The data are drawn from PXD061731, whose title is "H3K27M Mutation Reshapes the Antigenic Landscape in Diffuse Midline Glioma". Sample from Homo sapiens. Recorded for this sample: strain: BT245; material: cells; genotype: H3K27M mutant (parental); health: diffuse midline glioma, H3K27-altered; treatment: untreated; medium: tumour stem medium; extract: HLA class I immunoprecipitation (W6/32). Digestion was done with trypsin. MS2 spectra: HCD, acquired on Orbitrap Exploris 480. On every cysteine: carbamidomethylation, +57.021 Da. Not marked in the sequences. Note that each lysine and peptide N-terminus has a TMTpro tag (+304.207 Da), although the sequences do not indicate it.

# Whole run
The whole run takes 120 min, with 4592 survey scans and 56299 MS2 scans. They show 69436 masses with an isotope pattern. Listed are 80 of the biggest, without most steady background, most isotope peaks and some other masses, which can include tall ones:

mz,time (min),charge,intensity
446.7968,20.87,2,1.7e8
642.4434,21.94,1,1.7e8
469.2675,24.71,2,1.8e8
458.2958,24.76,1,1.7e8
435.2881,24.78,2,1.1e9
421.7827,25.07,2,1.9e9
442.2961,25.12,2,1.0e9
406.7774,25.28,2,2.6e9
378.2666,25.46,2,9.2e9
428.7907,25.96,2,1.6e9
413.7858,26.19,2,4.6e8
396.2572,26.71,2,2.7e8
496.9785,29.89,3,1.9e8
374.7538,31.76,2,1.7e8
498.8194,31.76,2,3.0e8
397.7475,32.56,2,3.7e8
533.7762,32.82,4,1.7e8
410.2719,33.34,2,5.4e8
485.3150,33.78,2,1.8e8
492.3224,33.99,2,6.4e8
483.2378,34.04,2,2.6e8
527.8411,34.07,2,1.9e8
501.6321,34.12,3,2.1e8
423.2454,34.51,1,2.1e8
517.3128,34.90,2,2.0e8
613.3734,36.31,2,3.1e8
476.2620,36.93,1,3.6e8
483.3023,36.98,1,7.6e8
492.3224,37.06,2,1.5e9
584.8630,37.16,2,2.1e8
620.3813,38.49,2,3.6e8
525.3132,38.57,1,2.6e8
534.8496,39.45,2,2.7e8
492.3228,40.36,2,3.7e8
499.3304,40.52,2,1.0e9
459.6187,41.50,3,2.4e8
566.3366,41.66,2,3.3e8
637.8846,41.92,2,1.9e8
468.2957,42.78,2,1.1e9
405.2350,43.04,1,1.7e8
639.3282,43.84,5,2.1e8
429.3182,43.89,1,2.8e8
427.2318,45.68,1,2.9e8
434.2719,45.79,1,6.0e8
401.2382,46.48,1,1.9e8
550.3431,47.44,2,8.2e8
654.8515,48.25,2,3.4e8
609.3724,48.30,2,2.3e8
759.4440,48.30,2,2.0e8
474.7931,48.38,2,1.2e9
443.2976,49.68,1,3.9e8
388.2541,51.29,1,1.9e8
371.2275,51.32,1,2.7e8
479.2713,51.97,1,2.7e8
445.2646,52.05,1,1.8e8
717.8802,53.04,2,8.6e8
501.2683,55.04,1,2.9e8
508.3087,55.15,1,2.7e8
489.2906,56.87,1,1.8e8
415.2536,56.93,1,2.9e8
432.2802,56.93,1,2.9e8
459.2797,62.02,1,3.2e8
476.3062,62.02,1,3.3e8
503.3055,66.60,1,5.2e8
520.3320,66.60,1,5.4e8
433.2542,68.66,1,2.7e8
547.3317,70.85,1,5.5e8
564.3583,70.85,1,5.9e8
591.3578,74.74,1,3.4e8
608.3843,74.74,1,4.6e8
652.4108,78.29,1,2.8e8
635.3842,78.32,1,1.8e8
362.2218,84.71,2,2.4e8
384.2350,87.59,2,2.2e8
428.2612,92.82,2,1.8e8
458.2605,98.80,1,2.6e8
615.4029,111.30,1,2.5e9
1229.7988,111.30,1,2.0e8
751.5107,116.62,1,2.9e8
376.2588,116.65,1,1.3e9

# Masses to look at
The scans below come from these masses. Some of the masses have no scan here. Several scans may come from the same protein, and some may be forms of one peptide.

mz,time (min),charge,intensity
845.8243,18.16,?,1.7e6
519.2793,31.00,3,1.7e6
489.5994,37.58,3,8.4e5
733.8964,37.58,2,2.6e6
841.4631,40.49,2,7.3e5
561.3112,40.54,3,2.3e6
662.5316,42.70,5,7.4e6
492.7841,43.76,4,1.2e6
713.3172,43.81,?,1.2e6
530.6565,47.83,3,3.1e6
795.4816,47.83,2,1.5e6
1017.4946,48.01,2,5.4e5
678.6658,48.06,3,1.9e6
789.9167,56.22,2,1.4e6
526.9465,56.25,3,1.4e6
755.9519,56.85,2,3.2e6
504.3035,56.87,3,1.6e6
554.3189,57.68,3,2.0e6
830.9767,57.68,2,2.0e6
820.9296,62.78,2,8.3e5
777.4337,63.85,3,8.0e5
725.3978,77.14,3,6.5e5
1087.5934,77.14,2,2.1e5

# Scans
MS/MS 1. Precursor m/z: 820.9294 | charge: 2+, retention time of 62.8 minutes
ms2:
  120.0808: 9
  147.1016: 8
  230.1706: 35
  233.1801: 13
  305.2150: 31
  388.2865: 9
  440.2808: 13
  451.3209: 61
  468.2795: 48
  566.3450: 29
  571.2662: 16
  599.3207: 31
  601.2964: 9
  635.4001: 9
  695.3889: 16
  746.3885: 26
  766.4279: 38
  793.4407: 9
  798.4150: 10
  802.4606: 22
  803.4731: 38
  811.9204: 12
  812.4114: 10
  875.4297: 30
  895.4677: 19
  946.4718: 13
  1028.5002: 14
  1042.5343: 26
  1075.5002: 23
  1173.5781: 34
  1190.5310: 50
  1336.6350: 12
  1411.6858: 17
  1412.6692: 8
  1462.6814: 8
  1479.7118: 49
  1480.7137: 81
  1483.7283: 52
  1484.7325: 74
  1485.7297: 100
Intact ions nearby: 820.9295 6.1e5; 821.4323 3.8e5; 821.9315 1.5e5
Explained peaks: y1 451.3209; y2 566.3450; y3 695.3889; y4 766.4279; y5 895.4677; y6 1042.5343; y7 1173.5781; b1 468.2795; b2 599.3207; b3 746.3885; b4 875.4297; b5 946.4718; b6 1075.5002; b7 1190.5310; a1 440.2808; p-H2O^2+ 811.9204; p-NH3^2+ 812.4114; immonium F 120.0808; cleaved tag 305.2150
Possible sequences:
#1 YMFEAEDK (0.99)

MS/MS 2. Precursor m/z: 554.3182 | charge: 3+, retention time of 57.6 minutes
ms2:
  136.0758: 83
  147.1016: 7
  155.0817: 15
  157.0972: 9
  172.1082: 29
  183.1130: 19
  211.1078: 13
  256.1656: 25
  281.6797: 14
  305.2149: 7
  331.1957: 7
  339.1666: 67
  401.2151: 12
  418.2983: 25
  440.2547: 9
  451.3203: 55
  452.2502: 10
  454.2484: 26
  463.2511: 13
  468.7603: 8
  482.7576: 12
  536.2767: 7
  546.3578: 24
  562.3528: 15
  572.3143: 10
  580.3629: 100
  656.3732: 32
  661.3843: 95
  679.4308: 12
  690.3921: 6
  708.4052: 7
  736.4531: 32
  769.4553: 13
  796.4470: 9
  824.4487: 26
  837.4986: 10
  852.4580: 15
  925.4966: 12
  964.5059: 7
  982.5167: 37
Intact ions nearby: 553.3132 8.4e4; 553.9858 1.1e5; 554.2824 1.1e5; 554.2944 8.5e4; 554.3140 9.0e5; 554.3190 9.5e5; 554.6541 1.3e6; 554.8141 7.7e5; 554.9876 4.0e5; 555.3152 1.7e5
Explained peaks: y1 451.3203; y2 580.3629; y3 679.4308; y4 736.4531; y5 837.4986; b1 418.2983; b2 546.3578; b3 661.3843; b4 824.4487; b5 925.4966; b6 982.5167; y2-H2O 562.3528; y2-H2O^2+ 281.6797; b6-H2O 964.5059; a4 796.4470; internal GV 157.0972; immonium Y 136.0758; cleaved tag 305.2149
Possible sequences:
#1 LQDYTGVEK (0.99)

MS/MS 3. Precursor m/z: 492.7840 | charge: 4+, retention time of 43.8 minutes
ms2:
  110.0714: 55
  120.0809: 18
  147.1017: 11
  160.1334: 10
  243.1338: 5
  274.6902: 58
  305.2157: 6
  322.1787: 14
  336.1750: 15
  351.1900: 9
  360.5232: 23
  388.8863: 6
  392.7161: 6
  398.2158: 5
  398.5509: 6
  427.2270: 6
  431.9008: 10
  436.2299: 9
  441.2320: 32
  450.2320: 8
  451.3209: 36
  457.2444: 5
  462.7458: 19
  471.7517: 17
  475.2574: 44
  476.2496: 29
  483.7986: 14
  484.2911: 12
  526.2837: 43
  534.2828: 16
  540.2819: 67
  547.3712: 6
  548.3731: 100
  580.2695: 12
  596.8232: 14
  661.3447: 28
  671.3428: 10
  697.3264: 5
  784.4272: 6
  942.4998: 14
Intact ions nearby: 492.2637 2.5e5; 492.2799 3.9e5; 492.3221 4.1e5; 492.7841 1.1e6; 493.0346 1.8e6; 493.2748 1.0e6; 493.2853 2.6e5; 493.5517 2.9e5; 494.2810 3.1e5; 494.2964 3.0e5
Explained peaks: y1 451.3209; y2 548.3731; y2^2+ 274.6902; b2 534.2828; b3 671.3428; b3^2+ 336.1750; b4 784.4272; b4^2+ 392.7161; b5^2+ 436.2299; b6 942.4998; b6^2+ 471.7517; b7^2+ 540.2819; b7^3+ 360.5232; b8^2+ 596.8232; b8^3+ 398.2158; b9^2+ 661.3447; b9^3+ 441.2320; b5-H2O^2+ 427.2270; b6-H2O^2+ 462.7458; internal LE 243.1338; immonium H 110.0714; cleaved tag 305.2157; b8^3+ 13C 398.5509
Possible sequences:
#1 NDHISAHLEVPK (0.99)

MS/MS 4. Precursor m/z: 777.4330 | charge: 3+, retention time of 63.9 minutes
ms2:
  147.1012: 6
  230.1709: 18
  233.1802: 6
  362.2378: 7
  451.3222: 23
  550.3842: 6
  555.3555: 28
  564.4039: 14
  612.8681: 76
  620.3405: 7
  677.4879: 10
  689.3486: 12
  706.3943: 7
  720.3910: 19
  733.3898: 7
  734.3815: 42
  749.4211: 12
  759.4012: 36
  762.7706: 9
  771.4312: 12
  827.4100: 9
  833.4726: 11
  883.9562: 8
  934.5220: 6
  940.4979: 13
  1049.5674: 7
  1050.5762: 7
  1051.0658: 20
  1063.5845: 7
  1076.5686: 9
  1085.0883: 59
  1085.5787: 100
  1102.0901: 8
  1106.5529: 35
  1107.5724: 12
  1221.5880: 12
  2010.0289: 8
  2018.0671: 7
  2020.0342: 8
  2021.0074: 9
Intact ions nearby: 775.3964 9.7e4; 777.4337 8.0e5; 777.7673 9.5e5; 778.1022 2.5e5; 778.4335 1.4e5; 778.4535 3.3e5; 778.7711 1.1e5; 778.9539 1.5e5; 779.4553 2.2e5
Explained peaks: y1 451.3222; y2 564.4039; y3 677.4879; y6^2+ 555.3555; y7^2+ 612.8681; y10^2+ 749.4211; b1 362.2378; b4 720.3910; b5 833.4726; b6 934.5220; b8 1106.5529; b9 1221.5880; b10^2+ 689.3486; b12^2+ 827.4100; b13^2+ 883.9562; b14^2+ 940.4979; p-H2O^3+ 771.4312; b8 13C 1107.5724
Possible sequences:
#1 GTQEITGDDRFELIK (0.99)

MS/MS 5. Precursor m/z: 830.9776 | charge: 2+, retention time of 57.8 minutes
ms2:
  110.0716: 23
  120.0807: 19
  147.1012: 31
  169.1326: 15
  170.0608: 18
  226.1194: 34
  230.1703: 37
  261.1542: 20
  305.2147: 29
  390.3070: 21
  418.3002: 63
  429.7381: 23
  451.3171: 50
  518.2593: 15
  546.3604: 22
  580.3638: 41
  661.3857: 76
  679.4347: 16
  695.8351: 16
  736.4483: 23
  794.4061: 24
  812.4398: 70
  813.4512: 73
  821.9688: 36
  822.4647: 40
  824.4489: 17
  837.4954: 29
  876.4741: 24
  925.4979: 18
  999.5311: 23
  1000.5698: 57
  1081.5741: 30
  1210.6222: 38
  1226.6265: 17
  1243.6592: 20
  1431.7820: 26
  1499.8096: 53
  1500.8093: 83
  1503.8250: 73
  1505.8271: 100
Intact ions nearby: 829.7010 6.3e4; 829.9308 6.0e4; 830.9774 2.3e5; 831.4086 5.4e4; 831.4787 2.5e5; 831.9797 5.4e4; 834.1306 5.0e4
The same neutral mass as scan 2, at another charge and at about the same time. Recurring here: scan 2's b3, b4, b5, y1, y2, y3, y4 and y5.
Explained peaks: y1 451.3171; y2 580.3638; y3 679.4347; y4 736.4483; y5 837.4954; y6 1000.5698; y8 1243.6592; b1 418.3002; b2 546.3604; b3 661.3857; b4 824.4489; b5 925.4979; b7 1081.5741; b8 1210.6222; y8-NH3 1226.6265; a1 390.3070; p-H2O^2+ 821.9688; p-NH3^2+ 822.4647; cleaved tag 305.2147
Possible sequences:
#1 LQDYTGVEK (0.99)

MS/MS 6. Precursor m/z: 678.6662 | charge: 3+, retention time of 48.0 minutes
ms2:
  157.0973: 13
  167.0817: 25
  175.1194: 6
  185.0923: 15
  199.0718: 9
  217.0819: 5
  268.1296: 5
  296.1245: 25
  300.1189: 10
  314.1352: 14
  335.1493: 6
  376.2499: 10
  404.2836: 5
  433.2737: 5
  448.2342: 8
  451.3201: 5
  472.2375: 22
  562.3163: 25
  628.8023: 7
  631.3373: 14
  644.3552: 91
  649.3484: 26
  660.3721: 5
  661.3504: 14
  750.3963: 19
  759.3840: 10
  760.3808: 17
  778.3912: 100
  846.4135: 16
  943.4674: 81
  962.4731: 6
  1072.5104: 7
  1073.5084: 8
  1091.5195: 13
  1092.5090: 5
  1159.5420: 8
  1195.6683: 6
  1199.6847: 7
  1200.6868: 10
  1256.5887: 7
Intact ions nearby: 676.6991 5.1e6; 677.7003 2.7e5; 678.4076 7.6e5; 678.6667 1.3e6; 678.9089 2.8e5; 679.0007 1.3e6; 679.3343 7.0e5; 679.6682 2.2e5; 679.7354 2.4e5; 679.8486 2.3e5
Explained peaks: y1 175.1194; y2 335.1493; y3 448.2342; y5 644.3552; y6 759.3840; y7 846.4135; y8 943.4674; y8^2+ 472.2375; y9 1072.5104; y10 1159.5420; y11 1256.5887; y11^2+ 628.8023; b1 376.2499; b2 433.2737; b3 562.3163; b4 649.3484; b5 778.3912; b7 962.4731; b8 1091.5195; b4-H2O 631.3373; b5-H2O 760.3808; b8-H2O 1073.5084; a5 750.3963; internal PS-CO 157.0973; internal PS-H2O 167.0817; internal PS 185.0923; internal ES-H2O 199.0718; internal ES 217.0819; internal SEP-H2O 296.1245; internal PSD 300.1189; internal SEP 314.1352; b8 13C 1092.5090
Possible sequences:
#1 AGESEPSEPSDPVLCR (0.99)

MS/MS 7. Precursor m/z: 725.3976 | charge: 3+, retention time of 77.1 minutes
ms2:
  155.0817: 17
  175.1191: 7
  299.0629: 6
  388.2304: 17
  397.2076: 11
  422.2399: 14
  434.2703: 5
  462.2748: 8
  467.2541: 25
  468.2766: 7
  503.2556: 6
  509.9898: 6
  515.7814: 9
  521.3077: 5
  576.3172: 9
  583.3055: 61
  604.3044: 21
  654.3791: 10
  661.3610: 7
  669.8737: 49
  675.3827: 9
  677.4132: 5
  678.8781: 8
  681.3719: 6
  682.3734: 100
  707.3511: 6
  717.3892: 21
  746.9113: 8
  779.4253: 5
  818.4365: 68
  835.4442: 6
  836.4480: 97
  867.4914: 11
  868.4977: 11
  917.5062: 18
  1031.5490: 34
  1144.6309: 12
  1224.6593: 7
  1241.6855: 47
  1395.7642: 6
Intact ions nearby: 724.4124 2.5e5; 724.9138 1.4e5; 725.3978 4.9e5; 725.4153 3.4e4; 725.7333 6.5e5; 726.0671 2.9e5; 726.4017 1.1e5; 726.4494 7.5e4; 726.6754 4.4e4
Explained peaks: y1 175.1191; y3 388.2304; y4 503.2556; y5 604.3044; y6 717.3892; y7 818.4365; y8 917.5062; y9 1031.5490; y10 1144.6309; y11 1241.6855; y12^2+ 669.8737; y13 1395.7642; y14^2+ 746.9113; b1 468.2766; b2 583.3055; b3 682.3734; b4 779.4253; b5 836.4480; y11-NH3 1224.6593; y12-NH3^2+ 661.3610; a3 654.3791; internal PG 155.0817; internal PPLN 422.2399; internal PGPPL 462.2748; internal PPLNV 521.3077; internal PGPPLN 576.3172
Possible sequences:
#1 YDVPGPPLNVTITDVNR (0.99)

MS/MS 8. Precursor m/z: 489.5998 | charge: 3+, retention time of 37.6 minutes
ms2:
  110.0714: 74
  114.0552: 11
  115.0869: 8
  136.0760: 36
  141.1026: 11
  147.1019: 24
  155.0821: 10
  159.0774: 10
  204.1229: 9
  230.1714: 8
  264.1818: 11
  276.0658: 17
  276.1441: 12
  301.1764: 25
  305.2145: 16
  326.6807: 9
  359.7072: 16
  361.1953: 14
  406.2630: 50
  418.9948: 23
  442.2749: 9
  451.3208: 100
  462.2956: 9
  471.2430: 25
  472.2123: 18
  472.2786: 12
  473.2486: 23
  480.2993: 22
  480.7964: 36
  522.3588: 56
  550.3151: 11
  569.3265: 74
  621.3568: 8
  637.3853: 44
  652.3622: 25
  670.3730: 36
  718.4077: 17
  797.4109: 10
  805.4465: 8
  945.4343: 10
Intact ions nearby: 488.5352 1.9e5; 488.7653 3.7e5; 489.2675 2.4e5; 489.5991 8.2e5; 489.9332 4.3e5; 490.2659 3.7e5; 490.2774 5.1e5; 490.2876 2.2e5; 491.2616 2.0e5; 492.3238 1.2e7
Explained peaks: y1 451.3208; y2 522.3588; y3 637.3853; y4 797.4109; b1 406.2630; b2 569.3265; b3 670.3730; b5 945.4343; b3-H2O 652.3622; internal CD 276.0658; immonium Y 136.0760; cleaved tag 305.2145
Possible sequences:
#1 TYTCDAK (0.99)

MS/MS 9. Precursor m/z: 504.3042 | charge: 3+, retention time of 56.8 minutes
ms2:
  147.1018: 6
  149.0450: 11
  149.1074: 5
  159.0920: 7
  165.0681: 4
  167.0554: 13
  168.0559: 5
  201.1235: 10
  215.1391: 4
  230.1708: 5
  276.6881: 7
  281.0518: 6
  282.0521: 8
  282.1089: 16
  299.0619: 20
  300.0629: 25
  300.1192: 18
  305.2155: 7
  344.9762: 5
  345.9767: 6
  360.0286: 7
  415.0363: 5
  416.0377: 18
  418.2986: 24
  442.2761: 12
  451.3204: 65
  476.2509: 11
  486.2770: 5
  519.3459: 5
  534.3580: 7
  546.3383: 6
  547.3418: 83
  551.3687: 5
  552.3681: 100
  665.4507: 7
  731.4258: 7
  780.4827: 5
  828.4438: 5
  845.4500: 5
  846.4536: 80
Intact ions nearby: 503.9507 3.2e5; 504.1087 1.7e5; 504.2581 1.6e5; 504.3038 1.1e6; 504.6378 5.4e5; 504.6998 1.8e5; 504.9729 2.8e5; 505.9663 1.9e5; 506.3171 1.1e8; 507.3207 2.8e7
Explained peaks: y1 451.3204; y2 552.3681; y2^2+ 276.6881; y3 665.4507; y4 780.4827; b1 418.2986; b2 547.3418; b4 731.4258; b5 846.4536; y2-H2O 534.3580; b5-H2O 828.4438; a2 519.3459; internal IT 215.1391; internal PSD-H2O 282.1089; internal PSD 300.1192; cleaved tag 305.2155
Possible sequences:
#1 LEPSDITK (0.99)

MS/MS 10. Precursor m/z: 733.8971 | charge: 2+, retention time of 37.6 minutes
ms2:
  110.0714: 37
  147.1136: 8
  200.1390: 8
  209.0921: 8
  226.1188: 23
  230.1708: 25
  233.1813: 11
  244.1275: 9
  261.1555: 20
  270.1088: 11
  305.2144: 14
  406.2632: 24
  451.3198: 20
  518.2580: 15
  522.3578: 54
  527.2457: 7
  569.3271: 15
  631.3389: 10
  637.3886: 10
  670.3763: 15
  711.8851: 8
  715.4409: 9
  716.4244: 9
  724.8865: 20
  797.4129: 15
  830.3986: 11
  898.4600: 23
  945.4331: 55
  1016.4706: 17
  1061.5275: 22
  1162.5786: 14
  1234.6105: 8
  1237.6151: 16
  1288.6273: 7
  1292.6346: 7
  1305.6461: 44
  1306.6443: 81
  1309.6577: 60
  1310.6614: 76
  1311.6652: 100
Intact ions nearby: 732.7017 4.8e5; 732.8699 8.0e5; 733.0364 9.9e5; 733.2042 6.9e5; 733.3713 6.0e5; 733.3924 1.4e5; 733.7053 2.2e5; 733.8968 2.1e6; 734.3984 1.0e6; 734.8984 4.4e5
The same neutral mass as scan 8, at another charge and at about the same time. Shared peaks include scan 8's b1, b2, b3, b5, y1, y2, y3 and y4.
Explained peaks: y1 451.3198; y2 522.3578; y3 637.3886; y4 797.4129; y5 898.4600; y6 1061.5275; b1 406.2632; b2 569.3271; b3 670.3763; b4 830.3986; b5 945.4331; b6 1016.4706; p-H2O^2+ 724.8865; cleaved tag 305.2144
Possible sequences:
#1 TYTCDAK (0.99)

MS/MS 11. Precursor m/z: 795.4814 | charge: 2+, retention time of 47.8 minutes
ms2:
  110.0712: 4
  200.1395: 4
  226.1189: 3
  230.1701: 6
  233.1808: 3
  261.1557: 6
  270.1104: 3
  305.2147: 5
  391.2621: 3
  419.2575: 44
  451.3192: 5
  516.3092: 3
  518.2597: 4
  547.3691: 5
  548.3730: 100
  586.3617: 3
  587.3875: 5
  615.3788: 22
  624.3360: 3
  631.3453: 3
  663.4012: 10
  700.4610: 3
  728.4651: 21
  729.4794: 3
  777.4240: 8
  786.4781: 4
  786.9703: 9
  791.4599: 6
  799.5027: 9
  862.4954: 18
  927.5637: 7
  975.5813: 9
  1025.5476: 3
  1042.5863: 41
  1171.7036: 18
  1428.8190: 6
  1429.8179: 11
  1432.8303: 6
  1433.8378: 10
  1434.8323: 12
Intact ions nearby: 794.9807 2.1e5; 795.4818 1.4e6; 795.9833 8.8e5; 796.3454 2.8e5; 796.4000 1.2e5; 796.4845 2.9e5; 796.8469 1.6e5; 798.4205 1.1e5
Explained peaks: y1 451.3192; y2 548.3730; y3 663.4012; y4 791.4599; y5 862.4954; y6 975.5813; y8 1171.7036; y8^2+ 586.3617; b1 419.2575; b2 516.3092; b3 615.3788; b4 728.4651; b5 799.5027; b6 927.5637; b7 1042.5863; a1 391.2621; a3 587.3875; a4 700.4610; p-H2O^2+ 786.4781; p-NH3^2+ 786.9703; internal PVIAQD 624.3360; cleaved tag 305.2147; b4 13C 729.4794
Possible sequences:
#1 NPVIAQDPK (0.99)

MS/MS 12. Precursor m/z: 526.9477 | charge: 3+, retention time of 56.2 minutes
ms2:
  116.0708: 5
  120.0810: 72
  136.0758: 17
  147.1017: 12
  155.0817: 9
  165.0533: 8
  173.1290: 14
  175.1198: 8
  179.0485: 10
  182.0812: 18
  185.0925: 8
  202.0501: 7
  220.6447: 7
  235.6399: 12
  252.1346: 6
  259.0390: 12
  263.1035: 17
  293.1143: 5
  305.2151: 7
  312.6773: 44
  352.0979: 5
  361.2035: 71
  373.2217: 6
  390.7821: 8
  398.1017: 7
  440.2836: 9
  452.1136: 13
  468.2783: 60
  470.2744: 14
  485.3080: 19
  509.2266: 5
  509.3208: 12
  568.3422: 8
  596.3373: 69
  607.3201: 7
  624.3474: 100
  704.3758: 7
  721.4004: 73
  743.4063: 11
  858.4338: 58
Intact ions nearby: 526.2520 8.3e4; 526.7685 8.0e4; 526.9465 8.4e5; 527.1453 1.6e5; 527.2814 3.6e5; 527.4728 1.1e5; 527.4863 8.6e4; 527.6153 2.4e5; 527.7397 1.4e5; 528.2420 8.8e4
Explained peaks: y1 175.1198; y3 373.2217; y4 470.2744; y4^2+ 235.6399; y6 624.3474; y6^2+ 312.6773; y7 721.4004; y7^2+ 361.2035; b1 468.2783; b2 596.3373; b3 743.4063; b4 858.4338; y6-NH3 607.3201; y7-NH3 704.3758; a1 440.2836; a2 568.3422; internal PG 155.0817; internal PPG 252.1346; internal FD 263.1035; immonium F 120.0810; immonium Y 136.0758; cleaved tag 305.2151
Possible sequences:
#1 YQFDPPGPPTR (0.99)

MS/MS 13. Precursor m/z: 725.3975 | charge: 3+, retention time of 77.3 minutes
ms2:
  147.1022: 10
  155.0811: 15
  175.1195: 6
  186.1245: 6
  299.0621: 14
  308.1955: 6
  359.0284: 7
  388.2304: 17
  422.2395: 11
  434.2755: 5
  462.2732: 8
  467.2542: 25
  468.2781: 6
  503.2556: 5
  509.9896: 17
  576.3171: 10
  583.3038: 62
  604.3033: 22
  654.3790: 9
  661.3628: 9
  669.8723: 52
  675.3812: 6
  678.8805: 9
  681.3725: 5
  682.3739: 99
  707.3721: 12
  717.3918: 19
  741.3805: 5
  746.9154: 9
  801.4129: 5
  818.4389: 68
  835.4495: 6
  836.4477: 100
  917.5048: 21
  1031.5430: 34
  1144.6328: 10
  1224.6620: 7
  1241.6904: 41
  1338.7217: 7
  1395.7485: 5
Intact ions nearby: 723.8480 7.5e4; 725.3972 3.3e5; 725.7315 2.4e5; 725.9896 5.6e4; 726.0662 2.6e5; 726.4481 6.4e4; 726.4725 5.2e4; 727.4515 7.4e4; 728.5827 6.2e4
The same precursor as scan 7 and at about the same time. The peaks in common include that scan's y7, y8, y9, y10, y11, y12^2+, y13 and y14^2+.
Explained peaks: y1 175.1195; y3 388.2304; y4 503.2556; y5 604.3033; y6 717.3918; y7 818.4389; y8 917.5048; y9 1031.5430; y10 1144.6328; y11 1241.6904; y12 1338.7217; y12^2+ 669.8723; y13 1395.7485; y14^2+ 746.9154; b1 468.2781; b2 583.3038; b3 682.3739; b5 836.4477; y7-NH3 801.4129; y11-NH3 1224.6620; y12-NH3^2+ 661.3628; a3 654.3790; internal PG 155.0811; internal PPL 308.1955; internal PPLN 422.2395; internal PGPPL 462.2732; internal PGPPLN 576.3171
Possible sequences:
#1 YDVPGPPLNVTITDVNR (0.99)

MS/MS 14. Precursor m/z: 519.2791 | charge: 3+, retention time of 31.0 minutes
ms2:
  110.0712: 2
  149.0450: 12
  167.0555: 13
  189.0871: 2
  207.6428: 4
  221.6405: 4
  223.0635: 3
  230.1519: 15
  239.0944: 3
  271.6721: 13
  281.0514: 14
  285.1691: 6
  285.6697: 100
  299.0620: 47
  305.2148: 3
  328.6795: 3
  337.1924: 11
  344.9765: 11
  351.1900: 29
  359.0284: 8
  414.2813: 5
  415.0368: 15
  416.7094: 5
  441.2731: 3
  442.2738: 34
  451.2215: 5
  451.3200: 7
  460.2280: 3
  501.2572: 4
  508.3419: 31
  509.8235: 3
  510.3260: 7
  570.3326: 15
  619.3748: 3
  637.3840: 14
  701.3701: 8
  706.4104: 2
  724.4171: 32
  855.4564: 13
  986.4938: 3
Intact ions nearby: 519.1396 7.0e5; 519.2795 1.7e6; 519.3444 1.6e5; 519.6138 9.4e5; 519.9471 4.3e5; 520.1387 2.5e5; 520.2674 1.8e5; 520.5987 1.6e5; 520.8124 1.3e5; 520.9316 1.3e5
Explained peaks: y1 451.3200; y2 508.3419; y3 637.3840; y4 724.4171; y5 855.4564; y6 986.4938; b1 442.2738; b1^2+ 221.6405; b2 570.3326; b2^2+ 285.6697; b3 701.3701; b3^2+ 351.1900; b4^2+ 416.7094; b5^2+ 460.2280; y3-H2O 619.3748; y4-H2O 706.4104; b5-H2O^2+ 451.2215; a1 414.2813; immonium H 110.0712; cleaved tag 305.2148
Possible sequences:
#1 HQMMSEGK (0.99)

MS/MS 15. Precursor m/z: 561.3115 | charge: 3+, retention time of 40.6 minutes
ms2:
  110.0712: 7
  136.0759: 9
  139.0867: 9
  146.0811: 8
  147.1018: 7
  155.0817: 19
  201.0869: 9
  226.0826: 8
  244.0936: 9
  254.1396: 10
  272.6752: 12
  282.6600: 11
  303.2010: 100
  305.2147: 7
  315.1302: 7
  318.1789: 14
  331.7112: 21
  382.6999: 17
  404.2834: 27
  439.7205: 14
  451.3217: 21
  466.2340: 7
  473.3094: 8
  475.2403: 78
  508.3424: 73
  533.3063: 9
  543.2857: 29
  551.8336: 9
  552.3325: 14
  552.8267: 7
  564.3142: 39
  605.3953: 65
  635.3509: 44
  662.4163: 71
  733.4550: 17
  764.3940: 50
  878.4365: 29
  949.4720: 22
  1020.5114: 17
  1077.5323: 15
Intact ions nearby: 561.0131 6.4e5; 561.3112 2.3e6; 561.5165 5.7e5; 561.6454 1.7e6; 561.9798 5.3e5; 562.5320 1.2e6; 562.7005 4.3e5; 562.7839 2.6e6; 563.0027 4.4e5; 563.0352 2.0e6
Explained peaks: y1 451.3217; y2 508.3424; y3 605.3953; y3^2+ 303.2010; y4 662.4163; y4^2+ 331.7112; y5 733.4550; b1 404.2834; b2 564.3142; b3 635.3509; b4 764.3940; b5 878.4365; b6 949.4720; b7 1020.5114; b8 1077.5323; internal GP 155.0817; internal AE 201.0869; internal EN-H2O 226.0826; internal EN 244.0936; internal AEN 315.1302; cleaved tag 305.2147
Possible sequences:
#1 VCAENAAGPGK (0.99)

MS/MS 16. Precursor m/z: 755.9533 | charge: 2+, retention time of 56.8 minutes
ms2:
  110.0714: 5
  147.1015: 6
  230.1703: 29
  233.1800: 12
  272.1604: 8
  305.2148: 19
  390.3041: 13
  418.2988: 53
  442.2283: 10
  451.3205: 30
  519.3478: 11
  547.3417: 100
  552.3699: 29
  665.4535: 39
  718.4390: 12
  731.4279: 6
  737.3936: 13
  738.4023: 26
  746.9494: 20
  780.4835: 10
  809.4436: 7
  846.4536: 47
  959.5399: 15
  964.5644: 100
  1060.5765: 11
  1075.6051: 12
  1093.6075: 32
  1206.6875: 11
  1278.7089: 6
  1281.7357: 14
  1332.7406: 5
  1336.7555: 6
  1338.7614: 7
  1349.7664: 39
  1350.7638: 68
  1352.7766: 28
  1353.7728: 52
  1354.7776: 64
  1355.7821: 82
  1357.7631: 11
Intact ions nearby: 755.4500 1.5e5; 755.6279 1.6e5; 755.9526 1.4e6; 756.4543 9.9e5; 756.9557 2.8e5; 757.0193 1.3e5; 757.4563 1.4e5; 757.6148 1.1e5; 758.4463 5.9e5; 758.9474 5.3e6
The same neutral mass as scan 9, in a different charge state and at about the same time. The peaks in common include that scan's b1, b2, b4, b5, y1, y2, y3 and y4.
Explained peaks: y1 451.3205; y2 552.3699; y3 665.4535; y4 780.4835; y6 964.5644; y7 1093.6075; b1 418.2988; b2 547.3417; b4 731.4279; b5 846.4536; b6 959.5399; b7 1060.5765; y7-H2O 1075.6051; a1 390.3041; a2 519.3478; p-H2O^2+ 746.9494; cleaved tag 305.2148
Possible sequences:
#1 LEPSDITK (0.99)

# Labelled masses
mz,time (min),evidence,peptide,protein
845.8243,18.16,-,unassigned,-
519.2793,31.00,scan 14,HQMMSEGK,TTN
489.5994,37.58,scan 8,TYTCDAK,TTN
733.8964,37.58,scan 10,TYTCDAK,TTN
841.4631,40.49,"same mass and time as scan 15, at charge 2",VCAENAAGPGK,TTN
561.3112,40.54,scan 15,VCAENAAGPGK,TTN
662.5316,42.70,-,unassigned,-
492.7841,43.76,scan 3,NDHISAHLEVPK,TTN
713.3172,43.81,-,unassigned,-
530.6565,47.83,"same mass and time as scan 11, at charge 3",NPVIAQDPK,TTN
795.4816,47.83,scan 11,NPVIAQDPK,TTN
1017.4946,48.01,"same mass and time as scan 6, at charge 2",AGESEPSEPSDPVLCR,TTN
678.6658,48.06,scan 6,AGESEPSEPSDPVLCR,TTN
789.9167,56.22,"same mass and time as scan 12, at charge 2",YQFDPPGPPTR,TTN
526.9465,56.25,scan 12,YQFDPPGPPTR,TTN
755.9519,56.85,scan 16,LEPSDITK,TTN
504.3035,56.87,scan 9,LEPSDITK,TTN
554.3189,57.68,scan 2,LQDYTGVEK,TTN
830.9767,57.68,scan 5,LQDYTGVEK,TTN
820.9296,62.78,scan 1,YMFEAEDK,TTN
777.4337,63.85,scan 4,GTQEITGDDRFELIK,TTN
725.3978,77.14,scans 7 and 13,YDVPGPPLNVTITDVNR,TTN
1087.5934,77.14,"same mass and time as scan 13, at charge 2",YDVPGPPLNVTITDVNR,TTN

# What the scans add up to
- Scans 1, 2, 3, 4, 5, 6, 7, 8, 9, 10, 11, 12, 13, 14, 15 and 16: 12 peptides of Titin (TTN, Q8WZ42). These scans cover residues 12802-12816, 12836-12843, 12951-12959, 13280-13286, 13884-13891, 14115-14131, 14805-14823, 14990-15005, 15364-15375, 15496-15504 and 15903-15913 of its 34350 residues.